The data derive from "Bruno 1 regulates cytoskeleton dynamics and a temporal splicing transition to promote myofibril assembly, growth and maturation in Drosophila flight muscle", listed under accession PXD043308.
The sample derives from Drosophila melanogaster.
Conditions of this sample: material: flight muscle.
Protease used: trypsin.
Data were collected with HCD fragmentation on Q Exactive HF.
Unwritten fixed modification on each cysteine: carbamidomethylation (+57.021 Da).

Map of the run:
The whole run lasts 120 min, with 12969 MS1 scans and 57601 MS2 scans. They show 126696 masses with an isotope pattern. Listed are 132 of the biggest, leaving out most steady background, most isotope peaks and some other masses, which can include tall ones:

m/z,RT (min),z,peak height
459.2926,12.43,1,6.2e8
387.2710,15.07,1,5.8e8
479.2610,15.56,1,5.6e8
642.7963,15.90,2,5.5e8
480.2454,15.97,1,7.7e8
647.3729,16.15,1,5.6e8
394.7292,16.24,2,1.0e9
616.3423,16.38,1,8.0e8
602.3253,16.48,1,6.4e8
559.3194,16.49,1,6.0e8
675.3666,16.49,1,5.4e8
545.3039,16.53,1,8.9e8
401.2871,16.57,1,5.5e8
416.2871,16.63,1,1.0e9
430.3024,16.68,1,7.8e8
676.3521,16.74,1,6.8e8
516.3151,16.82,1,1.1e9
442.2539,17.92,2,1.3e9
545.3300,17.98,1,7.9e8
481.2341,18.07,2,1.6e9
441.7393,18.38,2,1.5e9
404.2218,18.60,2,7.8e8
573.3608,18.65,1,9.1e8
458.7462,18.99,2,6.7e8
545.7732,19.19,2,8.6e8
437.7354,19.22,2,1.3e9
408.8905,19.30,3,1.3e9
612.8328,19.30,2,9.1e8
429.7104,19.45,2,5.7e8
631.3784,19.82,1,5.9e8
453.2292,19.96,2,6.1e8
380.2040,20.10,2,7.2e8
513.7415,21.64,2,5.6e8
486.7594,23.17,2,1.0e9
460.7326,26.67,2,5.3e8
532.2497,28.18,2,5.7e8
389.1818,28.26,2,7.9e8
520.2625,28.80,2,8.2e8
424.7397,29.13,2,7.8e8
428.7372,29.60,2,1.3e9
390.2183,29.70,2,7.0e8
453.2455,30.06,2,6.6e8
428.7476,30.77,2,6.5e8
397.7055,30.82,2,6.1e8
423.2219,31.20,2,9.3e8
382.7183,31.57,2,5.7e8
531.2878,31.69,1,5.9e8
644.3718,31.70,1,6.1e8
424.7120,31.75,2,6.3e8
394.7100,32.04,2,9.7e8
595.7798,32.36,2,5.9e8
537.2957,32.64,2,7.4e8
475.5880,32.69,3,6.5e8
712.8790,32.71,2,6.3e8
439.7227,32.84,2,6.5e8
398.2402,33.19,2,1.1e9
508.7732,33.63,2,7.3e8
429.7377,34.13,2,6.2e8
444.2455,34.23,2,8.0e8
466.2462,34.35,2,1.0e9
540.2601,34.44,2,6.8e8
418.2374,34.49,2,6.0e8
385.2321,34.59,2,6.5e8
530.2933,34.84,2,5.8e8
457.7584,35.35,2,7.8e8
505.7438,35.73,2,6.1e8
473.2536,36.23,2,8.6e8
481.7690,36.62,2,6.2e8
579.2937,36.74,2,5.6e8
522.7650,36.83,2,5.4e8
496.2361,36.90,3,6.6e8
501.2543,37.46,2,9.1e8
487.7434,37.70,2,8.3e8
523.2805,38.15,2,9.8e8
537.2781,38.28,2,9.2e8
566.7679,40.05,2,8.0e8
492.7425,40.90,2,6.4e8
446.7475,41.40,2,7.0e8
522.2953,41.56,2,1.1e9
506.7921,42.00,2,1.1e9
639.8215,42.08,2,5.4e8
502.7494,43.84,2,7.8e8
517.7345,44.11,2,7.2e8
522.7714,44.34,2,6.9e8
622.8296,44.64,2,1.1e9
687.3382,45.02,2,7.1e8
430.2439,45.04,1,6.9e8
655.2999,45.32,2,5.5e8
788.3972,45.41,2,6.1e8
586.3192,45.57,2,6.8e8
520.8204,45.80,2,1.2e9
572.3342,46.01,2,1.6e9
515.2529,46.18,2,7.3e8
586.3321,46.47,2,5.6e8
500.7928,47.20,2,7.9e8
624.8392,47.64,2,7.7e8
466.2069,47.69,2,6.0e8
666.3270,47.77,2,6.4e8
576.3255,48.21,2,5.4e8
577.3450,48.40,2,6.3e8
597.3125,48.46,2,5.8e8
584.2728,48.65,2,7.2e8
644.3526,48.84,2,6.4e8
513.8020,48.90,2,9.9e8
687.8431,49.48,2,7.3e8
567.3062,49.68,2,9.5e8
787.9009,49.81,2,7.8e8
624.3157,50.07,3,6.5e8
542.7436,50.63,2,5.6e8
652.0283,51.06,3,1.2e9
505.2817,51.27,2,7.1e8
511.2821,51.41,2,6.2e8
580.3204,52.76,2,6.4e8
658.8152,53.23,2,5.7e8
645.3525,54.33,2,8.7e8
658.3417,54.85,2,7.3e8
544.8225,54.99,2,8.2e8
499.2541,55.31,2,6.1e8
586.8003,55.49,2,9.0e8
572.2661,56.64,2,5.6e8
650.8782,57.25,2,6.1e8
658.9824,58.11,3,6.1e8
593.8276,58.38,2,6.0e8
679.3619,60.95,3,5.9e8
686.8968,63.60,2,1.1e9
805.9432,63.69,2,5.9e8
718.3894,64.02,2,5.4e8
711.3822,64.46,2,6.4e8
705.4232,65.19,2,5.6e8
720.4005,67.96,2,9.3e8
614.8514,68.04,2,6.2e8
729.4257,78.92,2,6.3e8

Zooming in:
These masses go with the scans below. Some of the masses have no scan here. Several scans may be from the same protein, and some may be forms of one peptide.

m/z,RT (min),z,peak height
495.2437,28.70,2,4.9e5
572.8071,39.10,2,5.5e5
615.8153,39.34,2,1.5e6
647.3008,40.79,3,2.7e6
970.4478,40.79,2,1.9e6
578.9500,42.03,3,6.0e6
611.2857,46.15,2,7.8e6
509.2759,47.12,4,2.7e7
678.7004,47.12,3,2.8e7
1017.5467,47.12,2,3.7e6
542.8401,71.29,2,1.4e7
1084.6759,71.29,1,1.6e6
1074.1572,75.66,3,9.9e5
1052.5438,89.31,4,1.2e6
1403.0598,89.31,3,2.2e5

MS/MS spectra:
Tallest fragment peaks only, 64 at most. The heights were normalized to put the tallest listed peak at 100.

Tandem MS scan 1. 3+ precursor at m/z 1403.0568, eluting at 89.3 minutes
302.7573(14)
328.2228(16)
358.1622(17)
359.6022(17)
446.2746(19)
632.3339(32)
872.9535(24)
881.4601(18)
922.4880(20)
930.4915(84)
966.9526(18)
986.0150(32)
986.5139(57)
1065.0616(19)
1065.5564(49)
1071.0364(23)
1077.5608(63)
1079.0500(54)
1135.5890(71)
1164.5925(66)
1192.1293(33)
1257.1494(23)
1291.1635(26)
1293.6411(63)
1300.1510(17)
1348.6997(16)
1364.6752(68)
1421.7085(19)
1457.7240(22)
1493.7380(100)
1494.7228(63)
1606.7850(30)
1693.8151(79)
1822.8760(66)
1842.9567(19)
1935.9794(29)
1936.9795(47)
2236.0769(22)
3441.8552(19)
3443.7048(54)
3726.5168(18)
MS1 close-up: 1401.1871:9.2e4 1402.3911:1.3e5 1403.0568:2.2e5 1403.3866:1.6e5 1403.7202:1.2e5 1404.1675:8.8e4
Fragment matches:
m/z 446.2746: y4
m/z 632.3339: y6
m/z 930.4915: y9
m/z 1077.5608: y10
m/z 1164.5925: y11
m/z 1293.6411: y12
m/z 1364.6752: y13
m/z 1493.7380: y14
m/z 1606.7850: y15
m/z 1693.8151: y16
m/z 1822.8760: y17
m/z 1935.9794: y18
m/z 328.2228: b3
m/z 1842.9567: b16
m/z 986.0150: b17++
m/z 1079.0500: b18++
m/z 1135.5890: b19++
m/z 1192.1293: b20++
m/z 1300.1510: b22++
m/z 1291.1635: b22-H2O++
m/z 3443.7048: b30-NH3
m/z 358.1622: int. IED
m/z 986.5139: b17++ 13C
m/z 1936.9795: y18 13C
Proposed sequence: IITIEDVQVLSHHEEVQWLLESIEAESFGQIGESALR selected as M+2
Confidence: 90%

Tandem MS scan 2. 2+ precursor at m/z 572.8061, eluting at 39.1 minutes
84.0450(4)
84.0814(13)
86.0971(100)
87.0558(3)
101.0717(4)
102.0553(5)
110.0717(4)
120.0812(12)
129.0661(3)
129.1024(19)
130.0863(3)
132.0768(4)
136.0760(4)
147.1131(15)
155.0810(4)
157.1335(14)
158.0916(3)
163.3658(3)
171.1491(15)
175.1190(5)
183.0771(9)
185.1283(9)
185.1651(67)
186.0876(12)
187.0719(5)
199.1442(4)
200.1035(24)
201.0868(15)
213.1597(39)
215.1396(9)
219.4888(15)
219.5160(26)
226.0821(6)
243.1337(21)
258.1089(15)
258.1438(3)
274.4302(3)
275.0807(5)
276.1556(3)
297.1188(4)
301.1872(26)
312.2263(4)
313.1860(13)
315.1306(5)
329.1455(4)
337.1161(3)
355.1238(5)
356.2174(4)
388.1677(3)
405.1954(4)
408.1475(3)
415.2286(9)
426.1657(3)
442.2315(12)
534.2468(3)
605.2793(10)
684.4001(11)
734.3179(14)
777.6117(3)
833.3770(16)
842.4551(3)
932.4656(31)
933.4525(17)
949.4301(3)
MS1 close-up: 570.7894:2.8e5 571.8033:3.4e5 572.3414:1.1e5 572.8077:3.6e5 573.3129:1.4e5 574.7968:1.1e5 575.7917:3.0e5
Fragment matches:
m/z 147.1131: y1
m/z 276.1556: y2
m/z 405.1954: y3
m/z 534.2468: y4
m/z 605.2793: y5
m/z 734.3179: y6
m/z 833.3770: y7
m/z 932.4656: y8
m/z 213.1597: b2
m/z 312.2263: b3
m/z 129.1024: y1-H2O
m/z 130.0863: y1-NH3
m/z 258.1438: y2-H2O
m/z 388.1677: y3-NH3
m/z 185.1651: a2
m/z 171.1491: int. VV-CO
m/z 183.0771: int. EA-H2O
m/z 199.1442: int. VV
m/z 201.0868: int. EA
m/z 84.0450: immonium E-H2O
m/z 84.0814: immonium K-NH3
m/z 86.0971: immonium L/I
m/z 102.0553: immonium E
Proposed sequence: IVVVEAEEEK
Confidence: 99%

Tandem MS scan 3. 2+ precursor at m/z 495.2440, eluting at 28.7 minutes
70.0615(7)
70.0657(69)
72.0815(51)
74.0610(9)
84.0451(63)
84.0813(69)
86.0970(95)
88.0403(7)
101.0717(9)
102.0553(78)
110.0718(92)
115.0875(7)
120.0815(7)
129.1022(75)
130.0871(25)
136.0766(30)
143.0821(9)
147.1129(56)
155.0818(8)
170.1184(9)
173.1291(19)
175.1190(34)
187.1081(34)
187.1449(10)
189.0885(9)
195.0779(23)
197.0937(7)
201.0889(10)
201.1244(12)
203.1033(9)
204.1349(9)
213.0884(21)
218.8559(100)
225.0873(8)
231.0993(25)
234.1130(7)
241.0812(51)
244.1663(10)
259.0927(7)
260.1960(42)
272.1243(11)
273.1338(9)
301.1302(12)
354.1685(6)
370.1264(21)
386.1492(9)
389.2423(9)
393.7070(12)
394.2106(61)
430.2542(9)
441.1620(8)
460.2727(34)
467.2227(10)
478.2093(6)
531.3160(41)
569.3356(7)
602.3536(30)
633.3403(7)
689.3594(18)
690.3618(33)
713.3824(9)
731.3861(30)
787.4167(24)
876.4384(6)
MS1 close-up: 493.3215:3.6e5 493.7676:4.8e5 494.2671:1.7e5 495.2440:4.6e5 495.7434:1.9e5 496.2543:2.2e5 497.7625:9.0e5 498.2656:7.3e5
Fragment matches:
m/z 147.1129: y1
m/z 260.1960: y2
m/z 389.2423: y3
m/z 460.2727: y4
m/z 531.3160: y5
m/z 602.3536: y6
m/z 731.3861: y7
m/z 259.0927: b2
m/z 129.1022: y1-H2O
m/z 130.0871: y1-NH3
m/z 713.3824: y7-H2O
m/z 241.0812: b2-H2O
m/z 370.1264: b3-H2O
m/z 441.1620: b4-H2O
m/z 102.0553: a1
m/z 231.0993: a2
m/z 272.1243: int. EAA
m/z 84.0451: immonium E-H2O
m/z 84.0813: immonium K-NH3
m/z 86.0970: immonium L/I
Proposed sequence: EEEAAAELK
Confidence: 99%

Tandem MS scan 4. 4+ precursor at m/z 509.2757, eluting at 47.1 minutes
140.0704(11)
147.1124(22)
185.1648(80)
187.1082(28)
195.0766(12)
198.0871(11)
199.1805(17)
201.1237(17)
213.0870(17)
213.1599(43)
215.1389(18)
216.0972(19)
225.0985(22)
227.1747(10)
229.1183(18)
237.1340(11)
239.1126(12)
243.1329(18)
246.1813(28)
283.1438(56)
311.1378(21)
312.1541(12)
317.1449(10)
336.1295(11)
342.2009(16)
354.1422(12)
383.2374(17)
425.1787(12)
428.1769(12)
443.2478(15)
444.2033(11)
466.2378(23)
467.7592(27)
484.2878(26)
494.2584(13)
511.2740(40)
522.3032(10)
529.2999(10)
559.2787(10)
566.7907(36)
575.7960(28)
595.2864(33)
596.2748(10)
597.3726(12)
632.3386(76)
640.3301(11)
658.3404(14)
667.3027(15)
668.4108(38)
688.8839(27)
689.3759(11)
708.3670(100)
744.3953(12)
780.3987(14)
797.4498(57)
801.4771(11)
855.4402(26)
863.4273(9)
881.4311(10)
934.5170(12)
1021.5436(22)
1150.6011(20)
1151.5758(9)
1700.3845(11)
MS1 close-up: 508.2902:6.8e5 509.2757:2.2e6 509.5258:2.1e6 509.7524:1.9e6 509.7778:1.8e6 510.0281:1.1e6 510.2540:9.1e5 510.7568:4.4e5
Fragment matches:
m/z 147.1124: y1
m/z 246.1813: y2
m/z 383.2374: y3
m/z 484.2878: y4
m/z 597.3726: y5
m/z 668.4108: y6
m/z 797.4498: y7
m/z 934.5170: y8
m/z 467.7592: y8++
m/z 1021.5436: y9
m/z 511.2740: y9++
m/z 575.7960: y10++
m/z 632.3386: y11++
m/z 688.8839: y12++
m/z 213.1599: b2
m/z 342.2009: b3
m/z 443.2478: b4
m/z 658.3404: b6
m/z 566.7907: y10-H2O++
m/z 744.3953: y13-NH3++
m/z 640.3301: b6-H2O
m/z 185.1648: a2
m/z 198.0871: int. SQ-H2O
m/z 199.1805: int. II-CO
m/z 201.1237: int. VE-CO
m/z 215.1389: int. IT
m/z 216.0972: int. SQ
m/z 225.0985: int. SH
m/z 227.1747: int. II
m/z 229.1183: int. VE
m/z 237.1340: int. HV
m/z 239.1126: int. TH
m/z 243.1329: int. IE
m/z 317.1449: int. TSQ
m/z 336.1295: int. ESH-H2O
m/z 354.1422: int. ESH
m/z 425.1787: int. SHEA
Proposed sequence: IVETSQIIESHEAITHVK
Confidence: 99%
Likely interfering peptide: YFLEYQR, 2+, precursor 509.75. Ions: b2 311.1378, y3 466.2378, y4 595.2864, y5 708.3670, y6 855.4402

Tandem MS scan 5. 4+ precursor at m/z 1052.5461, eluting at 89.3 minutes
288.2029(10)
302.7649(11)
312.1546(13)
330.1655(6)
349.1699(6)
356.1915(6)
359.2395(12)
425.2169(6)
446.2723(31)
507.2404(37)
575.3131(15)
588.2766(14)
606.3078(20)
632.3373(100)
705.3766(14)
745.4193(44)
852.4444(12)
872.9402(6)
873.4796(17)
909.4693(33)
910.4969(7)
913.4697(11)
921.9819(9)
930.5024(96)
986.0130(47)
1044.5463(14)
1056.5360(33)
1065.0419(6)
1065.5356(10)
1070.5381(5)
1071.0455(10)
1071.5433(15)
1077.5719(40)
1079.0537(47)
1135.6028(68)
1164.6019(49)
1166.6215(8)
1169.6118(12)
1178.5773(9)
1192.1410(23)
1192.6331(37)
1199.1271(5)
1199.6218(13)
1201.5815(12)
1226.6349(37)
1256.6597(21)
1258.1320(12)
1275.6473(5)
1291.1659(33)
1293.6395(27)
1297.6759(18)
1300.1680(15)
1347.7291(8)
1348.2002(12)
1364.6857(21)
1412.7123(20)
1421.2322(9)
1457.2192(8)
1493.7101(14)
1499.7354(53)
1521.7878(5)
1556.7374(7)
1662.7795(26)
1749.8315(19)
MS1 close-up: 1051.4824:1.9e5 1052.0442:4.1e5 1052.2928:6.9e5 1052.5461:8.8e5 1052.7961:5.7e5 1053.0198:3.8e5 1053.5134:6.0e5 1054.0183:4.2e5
Fragment matches:
m/z 288.2029: y2
m/z 359.2395: y3
m/z 446.2723: y4
m/z 575.3131: y5
m/z 632.3373: y6
m/z 745.4193: y7
m/z 873.4796: y8
m/z 930.5024: y9
m/z 1077.5719: y10
m/z 1164.6019: y11
m/z 1293.6395: y12
m/z 1364.6857: y13
m/z 1493.7101: y14
m/z 1065.5356: y28+++
m/z 921.9819: b16++
m/z 986.0130: b17++
m/z 1079.0537: b18++
m/z 1135.6028: b19++
m/z 1192.1410: b20++
m/z 1256.6597: b21++
m/z 1300.1680: b22++
m/z 1421.2322: b24++
m/z 913.4697: y9-NH3
m/z 1275.6473: y12-H2O
m/z 1070.5381: b18-NH3++
m/z 1291.1659: b22-H2O++
m/z 1347.7291: b23-H2O++
m/z 1348.2002: b23-NH3++
m/z 1412.7123: b24-NH3++
m/z 312.1546: int. LES-H2O
m/z 330.1655: int. LES
m/z 356.1915: int. GQIG
m/z 1071.0455: b18-NH3++ 13C
m/z 1071.5433: b18-NH3++ 13C2
m/z 1192.6331: b20++ 13C
Proposed sequence: IITIEDVQVLSHHEEVQWLLESIEAESFGQIGESALR selected as M+2
Confidence: 99%

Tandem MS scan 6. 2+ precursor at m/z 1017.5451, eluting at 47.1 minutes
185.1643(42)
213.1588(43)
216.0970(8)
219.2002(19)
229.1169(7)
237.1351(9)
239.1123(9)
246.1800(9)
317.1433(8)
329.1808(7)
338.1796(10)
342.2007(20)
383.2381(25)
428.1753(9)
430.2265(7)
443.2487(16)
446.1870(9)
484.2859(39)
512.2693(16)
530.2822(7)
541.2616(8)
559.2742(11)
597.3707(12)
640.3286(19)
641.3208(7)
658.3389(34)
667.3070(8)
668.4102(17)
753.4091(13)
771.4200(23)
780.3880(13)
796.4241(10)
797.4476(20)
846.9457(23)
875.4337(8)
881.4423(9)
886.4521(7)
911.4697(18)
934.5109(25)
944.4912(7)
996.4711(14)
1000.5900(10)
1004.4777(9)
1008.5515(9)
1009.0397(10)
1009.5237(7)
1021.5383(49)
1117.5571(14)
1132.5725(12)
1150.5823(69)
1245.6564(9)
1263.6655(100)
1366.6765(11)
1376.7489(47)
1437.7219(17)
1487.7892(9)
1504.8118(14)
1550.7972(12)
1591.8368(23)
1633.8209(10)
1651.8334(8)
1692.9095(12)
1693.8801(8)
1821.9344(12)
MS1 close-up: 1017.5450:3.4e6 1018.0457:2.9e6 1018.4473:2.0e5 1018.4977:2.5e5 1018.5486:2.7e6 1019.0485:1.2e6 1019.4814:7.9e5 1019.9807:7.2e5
The same neutral mass as scan 4, at another charge and at about the same time. Shared peaks include that scan's y2, y3, y4, y5, y6, y7, y8 and y9.
Fragment matches:
m/z 246.1800: y2
m/z 383.2381: y3
m/z 484.2859: y4
m/z 597.3707: y5
m/z 668.4102: y6
m/z 797.4476: y7
m/z 934.5109: y8
m/z 1021.5383: y9
m/z 1150.5823: y10
m/z 1263.6655: y11
m/z 1376.7489: y12
m/z 1504.8118: y13
m/z 1591.8368: y14
m/z 796.4241: y14++
m/z 846.9457: y15++
m/z 1821.9344: y16
m/z 911.4697: y16++
m/z 213.1588: b2
m/z 342.2007: b3
m/z 443.2487: b4
m/z 530.2822: b5
m/z 658.3389: b6
m/z 771.4200: b7
m/z 1366.6765: b12
m/z 1437.7219: b13
m/z 1550.7972: b14
m/z 1651.8334: b15
m/z 944.4912: b17++
m/z 1132.5725: y10-H2O
m/z 1245.6564: y11-H2O
m/z 1487.7892: y13-NH3
m/z 512.2693: b5-H2O
m/z 640.3286: b6-H2O
m/z 641.3208: b6-NH3
m/z 753.4091: b7-H2O
m/z 1633.8209: b15-H2O
m/z 886.4521: b16-NH3++
m/z 185.1643: a2
m/z 1009.0397: precursor-NH3++
m/z 216.0970: int. SQ
m/z 229.1169: int. VE
m/z 237.1351: int. HV
m/z 239.1123: int. TH
m/z 317.1433: int. TSQ
m/z 329.1808: int. SQI
m/z 338.1796: int. THV
m/z 430.2265: int. TSQI
m/z 446.1870: int. ETSQ
Proposed sequence: IVETSQIIESHEAITHVK
Confidence: 99%

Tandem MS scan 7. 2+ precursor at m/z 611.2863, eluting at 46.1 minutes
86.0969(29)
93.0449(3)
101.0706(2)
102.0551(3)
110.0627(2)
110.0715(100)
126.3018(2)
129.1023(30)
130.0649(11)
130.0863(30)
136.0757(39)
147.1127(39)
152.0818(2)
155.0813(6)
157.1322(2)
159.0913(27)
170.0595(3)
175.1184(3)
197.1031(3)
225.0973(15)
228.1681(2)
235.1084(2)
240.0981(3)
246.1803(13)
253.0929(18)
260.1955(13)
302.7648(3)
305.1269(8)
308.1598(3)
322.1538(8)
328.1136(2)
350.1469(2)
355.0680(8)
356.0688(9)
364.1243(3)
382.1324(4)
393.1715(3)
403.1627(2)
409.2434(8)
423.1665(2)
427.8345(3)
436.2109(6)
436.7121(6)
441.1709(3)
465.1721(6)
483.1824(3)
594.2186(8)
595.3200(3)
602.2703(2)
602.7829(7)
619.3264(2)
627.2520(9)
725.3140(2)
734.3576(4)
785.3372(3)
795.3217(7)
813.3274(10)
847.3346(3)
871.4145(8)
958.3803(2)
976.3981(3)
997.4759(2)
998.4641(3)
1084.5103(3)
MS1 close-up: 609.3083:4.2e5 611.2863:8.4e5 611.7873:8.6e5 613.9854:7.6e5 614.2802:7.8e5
Fragment matches:
m/z 147.1127: y1
m/z 246.1803: y2
m/z 409.2434: y3
m/z 595.3200: y4
m/z 997.4759: y7
m/z 1084.5103: y8
m/z 225.0973: b2
m/z 441.1709: b4
m/z 627.2520: b5
m/z 813.3274: b6
m/z 976.3981: b7
m/z 129.1023: y1-H2O
m/z 130.0863: y1-NH3
m/z 228.1681: y2-H2O
m/z 423.1665: b4-H2O
m/z 305.1269: b5-H2O++
m/z 795.3217: b6-H2O
m/z 958.3803: b7-H2O
m/z 197.1031: a2
m/z 785.3372: a6
m/z 322.1538: int. WY-CO
m/z 350.1469: int. WY
m/z 403.1627: int. SEW
m/z 102.0551: immonium E
m/z 110.0715: immonium H
m/z 136.0757: immonium Y
m/z 159.0913: immonium W
Proposed sequence: HSSEWWYVK
Confidence: 99%

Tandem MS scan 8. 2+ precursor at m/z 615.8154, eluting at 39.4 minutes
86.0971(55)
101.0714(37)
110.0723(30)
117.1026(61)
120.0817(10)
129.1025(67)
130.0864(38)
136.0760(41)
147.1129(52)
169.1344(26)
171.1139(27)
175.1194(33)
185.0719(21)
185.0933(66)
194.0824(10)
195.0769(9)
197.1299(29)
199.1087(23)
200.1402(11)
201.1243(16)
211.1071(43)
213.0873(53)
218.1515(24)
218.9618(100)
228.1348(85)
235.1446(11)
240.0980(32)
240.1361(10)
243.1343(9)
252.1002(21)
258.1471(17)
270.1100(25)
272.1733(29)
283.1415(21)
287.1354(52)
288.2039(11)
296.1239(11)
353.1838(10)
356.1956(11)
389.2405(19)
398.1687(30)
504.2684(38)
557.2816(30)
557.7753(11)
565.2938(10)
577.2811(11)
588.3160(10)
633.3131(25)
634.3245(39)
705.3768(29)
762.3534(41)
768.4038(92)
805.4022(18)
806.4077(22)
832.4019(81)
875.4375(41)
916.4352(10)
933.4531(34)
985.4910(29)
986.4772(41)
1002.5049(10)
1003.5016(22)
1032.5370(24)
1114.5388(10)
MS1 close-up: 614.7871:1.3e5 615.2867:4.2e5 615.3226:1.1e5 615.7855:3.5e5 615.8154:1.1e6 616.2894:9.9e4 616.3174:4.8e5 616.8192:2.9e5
Fragment matches:
m/z 147.1129: y1
m/z 218.1515: y2
m/z 577.2811: y5
m/z 805.4022: y7
m/z 933.4531: y8
m/z 1032.5370: y9
m/z 565.2938: y10++
m/z 199.1087: b2
m/z 129.1025: y1-H2O
m/z 130.0864: y1-NH3
m/z 200.1402: y2-H2O
m/z 201.1243: y2-NH3
m/z 916.4352: y8-NH3
m/z 171.1139: a2
m/z 101.0714: immonium Q
Proposed sequence: TPVQEVTEEAK
Confidence: 90%
Likely interfering peptide: VQQIEEDLEK, 2+, precursor 615.81. Ions: b2 228.1348, b3 356.1956, y3 389.2405, y4 504.2684, y5 633.3131, y6 762.3534, y7 875.4375, y8 1003.5016

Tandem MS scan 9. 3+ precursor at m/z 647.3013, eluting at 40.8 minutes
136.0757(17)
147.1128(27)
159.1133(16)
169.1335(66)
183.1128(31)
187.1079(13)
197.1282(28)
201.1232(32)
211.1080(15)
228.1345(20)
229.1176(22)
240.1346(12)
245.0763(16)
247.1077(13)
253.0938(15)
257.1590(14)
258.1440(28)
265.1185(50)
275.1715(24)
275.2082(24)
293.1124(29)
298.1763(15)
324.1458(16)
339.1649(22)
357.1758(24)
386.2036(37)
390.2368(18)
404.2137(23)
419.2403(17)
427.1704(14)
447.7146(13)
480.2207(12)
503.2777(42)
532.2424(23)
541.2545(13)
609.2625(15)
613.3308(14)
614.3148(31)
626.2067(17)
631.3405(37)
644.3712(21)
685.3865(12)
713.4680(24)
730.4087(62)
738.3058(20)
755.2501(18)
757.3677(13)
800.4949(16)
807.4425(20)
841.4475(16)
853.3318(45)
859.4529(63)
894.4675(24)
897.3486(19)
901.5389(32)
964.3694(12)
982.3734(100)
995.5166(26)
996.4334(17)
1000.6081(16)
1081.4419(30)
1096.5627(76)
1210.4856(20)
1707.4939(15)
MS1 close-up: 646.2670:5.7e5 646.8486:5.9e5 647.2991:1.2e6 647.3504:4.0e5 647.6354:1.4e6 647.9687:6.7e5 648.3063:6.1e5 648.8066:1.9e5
Fragment matches:
m/z 147.1128: y1
m/z 275.1715: y2
m/z 404.2137: y3
m/z 503.2777: y4
m/z 631.3405: y5
m/z 730.4087: y6
m/z 859.4529: y7
m/z 228.1345: b2
m/z 480.2207: b4
m/z 609.2625: b5
m/z 738.3058: b6
m/z 853.3318: b7
m/z 427.1704: b7++
m/z 982.3734: b8
m/z 1081.4419: b9
m/z 1210.4856: b10
m/z 257.1590: y2-H2O
m/z 258.1440: y2-NH3
m/z 386.2036: y3-H2O
m/z 613.3308: y5-H2O
m/z 614.3148: y5-NH3
m/z 841.4475: y7-H2O
m/z 211.1080: b2-NH3
m/z 964.3694: b8-H2O
m/z 201.1232: int. EV-CO
m/z 229.1176: int. EV
m/z 245.0763: int. DE
m/z 253.0938: int. HD
m/z 339.1649: int. EVQ-H2O
m/z 357.1758: int. EVQ
Proposed sequence: VQHDEEDEVEVQVEQK
Confidence: 99%

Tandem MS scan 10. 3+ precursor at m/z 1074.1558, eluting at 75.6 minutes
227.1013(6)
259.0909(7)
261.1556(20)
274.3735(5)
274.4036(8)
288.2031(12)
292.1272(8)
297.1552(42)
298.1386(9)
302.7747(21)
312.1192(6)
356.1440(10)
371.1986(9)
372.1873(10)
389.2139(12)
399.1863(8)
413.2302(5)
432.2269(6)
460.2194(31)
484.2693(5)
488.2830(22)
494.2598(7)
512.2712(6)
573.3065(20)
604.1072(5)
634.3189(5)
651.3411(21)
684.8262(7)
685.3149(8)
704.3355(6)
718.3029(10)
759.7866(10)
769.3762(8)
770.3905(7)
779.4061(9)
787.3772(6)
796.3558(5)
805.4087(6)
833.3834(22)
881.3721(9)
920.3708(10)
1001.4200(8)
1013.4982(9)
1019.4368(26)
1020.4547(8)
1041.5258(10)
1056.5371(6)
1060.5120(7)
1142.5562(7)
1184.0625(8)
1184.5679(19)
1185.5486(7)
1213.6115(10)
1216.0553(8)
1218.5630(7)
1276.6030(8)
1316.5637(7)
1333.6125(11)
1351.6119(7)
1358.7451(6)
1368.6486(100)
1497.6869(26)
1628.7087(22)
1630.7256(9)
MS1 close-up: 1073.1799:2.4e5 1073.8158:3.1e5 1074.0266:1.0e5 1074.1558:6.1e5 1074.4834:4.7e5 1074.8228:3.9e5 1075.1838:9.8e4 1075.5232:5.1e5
Fragment matches:
m/z 261.1556: y2
m/z 389.2139: y3
m/z 488.2830: y4
m/z 651.3411: y5
m/z 779.4061: y6
m/z 1013.4982: y8
m/z 1142.5562: y9
m/z 1368.6486: y11
m/z 684.8262: y11++
m/z 1497.6869: y12
m/z 1628.7087: y13
m/z 920.3708: b8
m/z 1019.4368: b9
m/z 372.1873: y3-NH3
m/z 634.3189: y5-NH3
m/z 1351.6119: y11-NH3
m/z 1001.4200: b9-H2O
m/z 227.1013: int. EP
m/z 259.0909: int. EE
m/z 292.1272: int. QY
m/z 297.1552: int. PAQ
m/z 356.1440: int. EPE
m/z 460.2194: int. PAQY
m/z 573.3065: int. PAQYL
m/z 718.3029: int. PEEYAQ
Proposed sequence: STTEEEGWVPAQYLMEPEEYAQYVQNK selected as M+1
Confidence: 80%
Next best: STTEEEGWVPAQ(deam)YLMEPEEYAQYVQNK (prob. 10%)

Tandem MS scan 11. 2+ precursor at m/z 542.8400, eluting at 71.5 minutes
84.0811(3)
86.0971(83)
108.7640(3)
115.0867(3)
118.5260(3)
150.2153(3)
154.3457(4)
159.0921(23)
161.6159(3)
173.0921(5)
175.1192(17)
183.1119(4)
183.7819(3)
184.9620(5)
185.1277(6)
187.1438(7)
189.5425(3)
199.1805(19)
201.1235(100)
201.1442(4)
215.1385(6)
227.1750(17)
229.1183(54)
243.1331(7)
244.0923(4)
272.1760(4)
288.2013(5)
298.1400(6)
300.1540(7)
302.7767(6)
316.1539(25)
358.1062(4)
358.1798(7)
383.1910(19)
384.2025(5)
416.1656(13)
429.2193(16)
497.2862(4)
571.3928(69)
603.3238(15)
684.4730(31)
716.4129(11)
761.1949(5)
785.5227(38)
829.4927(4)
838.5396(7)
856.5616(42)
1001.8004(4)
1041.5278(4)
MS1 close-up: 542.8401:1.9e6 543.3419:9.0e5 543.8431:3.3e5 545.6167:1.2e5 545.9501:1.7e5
Fragment matches:
m/z 175.1192: y1
m/z 288.2013: y2
m/z 571.3928: y5
m/z 684.4730: y6
m/z 785.5227: y7
m/z 856.5616: y8
m/z 229.1183: b2
m/z 300.1540: b3
m/z 383.1910: b4-H2O
m/z 201.1235: a2
m/z 173.0921: int. AT
m/z 185.1277: int. LA
m/z 187.1438: int. TI-CO
m/z 199.1805: int. LL-CO
m/z 215.1385: int. TI
m/z 227.1750: int. LL
m/z 86.0971: immonium L/I
Proposed sequence: DLATIGLLLR
Confidence: 99%

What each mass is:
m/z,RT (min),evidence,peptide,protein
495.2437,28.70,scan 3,EEEAAAELK,sls
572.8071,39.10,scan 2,IVVVEAEEEK,sls
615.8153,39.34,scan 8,TPVQEVTEEAK,sls
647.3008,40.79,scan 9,VQHDEEDEVEVQVEQK,sls
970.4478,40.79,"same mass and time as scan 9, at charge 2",VQHDEEDEVEVQVEQK,sls
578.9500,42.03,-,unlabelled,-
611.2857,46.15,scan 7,HSSEWWYVK,sls
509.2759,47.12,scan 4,IVETSQIIESHEAITHVK,sls
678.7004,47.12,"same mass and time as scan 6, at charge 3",IVETSQIIESHEAITHVK,sls
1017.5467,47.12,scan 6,IVETSQIIESHEAITHVK,sls
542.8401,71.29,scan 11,DLATIGLLLR,sls
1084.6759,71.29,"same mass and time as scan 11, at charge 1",DLATIGLLLR,sls
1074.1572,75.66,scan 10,STTEEEGWVPAQYLMEPEEYAQYVQNK selected as M+1 (uncertain),sls
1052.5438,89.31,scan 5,IITIEDVQVLSHHEEVQWLLESIEAESFGQIGESALR selected as M+2,sls
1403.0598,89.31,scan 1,IITIEDVQVLSHHEEVQWLLESIEAESFGQIGESALR selected as M+2,sls

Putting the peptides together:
- Scans 1, 2, 3, 4, 5, 6, 7, 8, 9, 10 and 11: 9 peptides of Titin (sls, Q9I7U4). These scans cover residues 7385-7400, 7426-7472, 7574-7591, 15387-15396, 15886-15896, 15906-15914, 16442-16450 and 16452-16478 of its 18141 residues.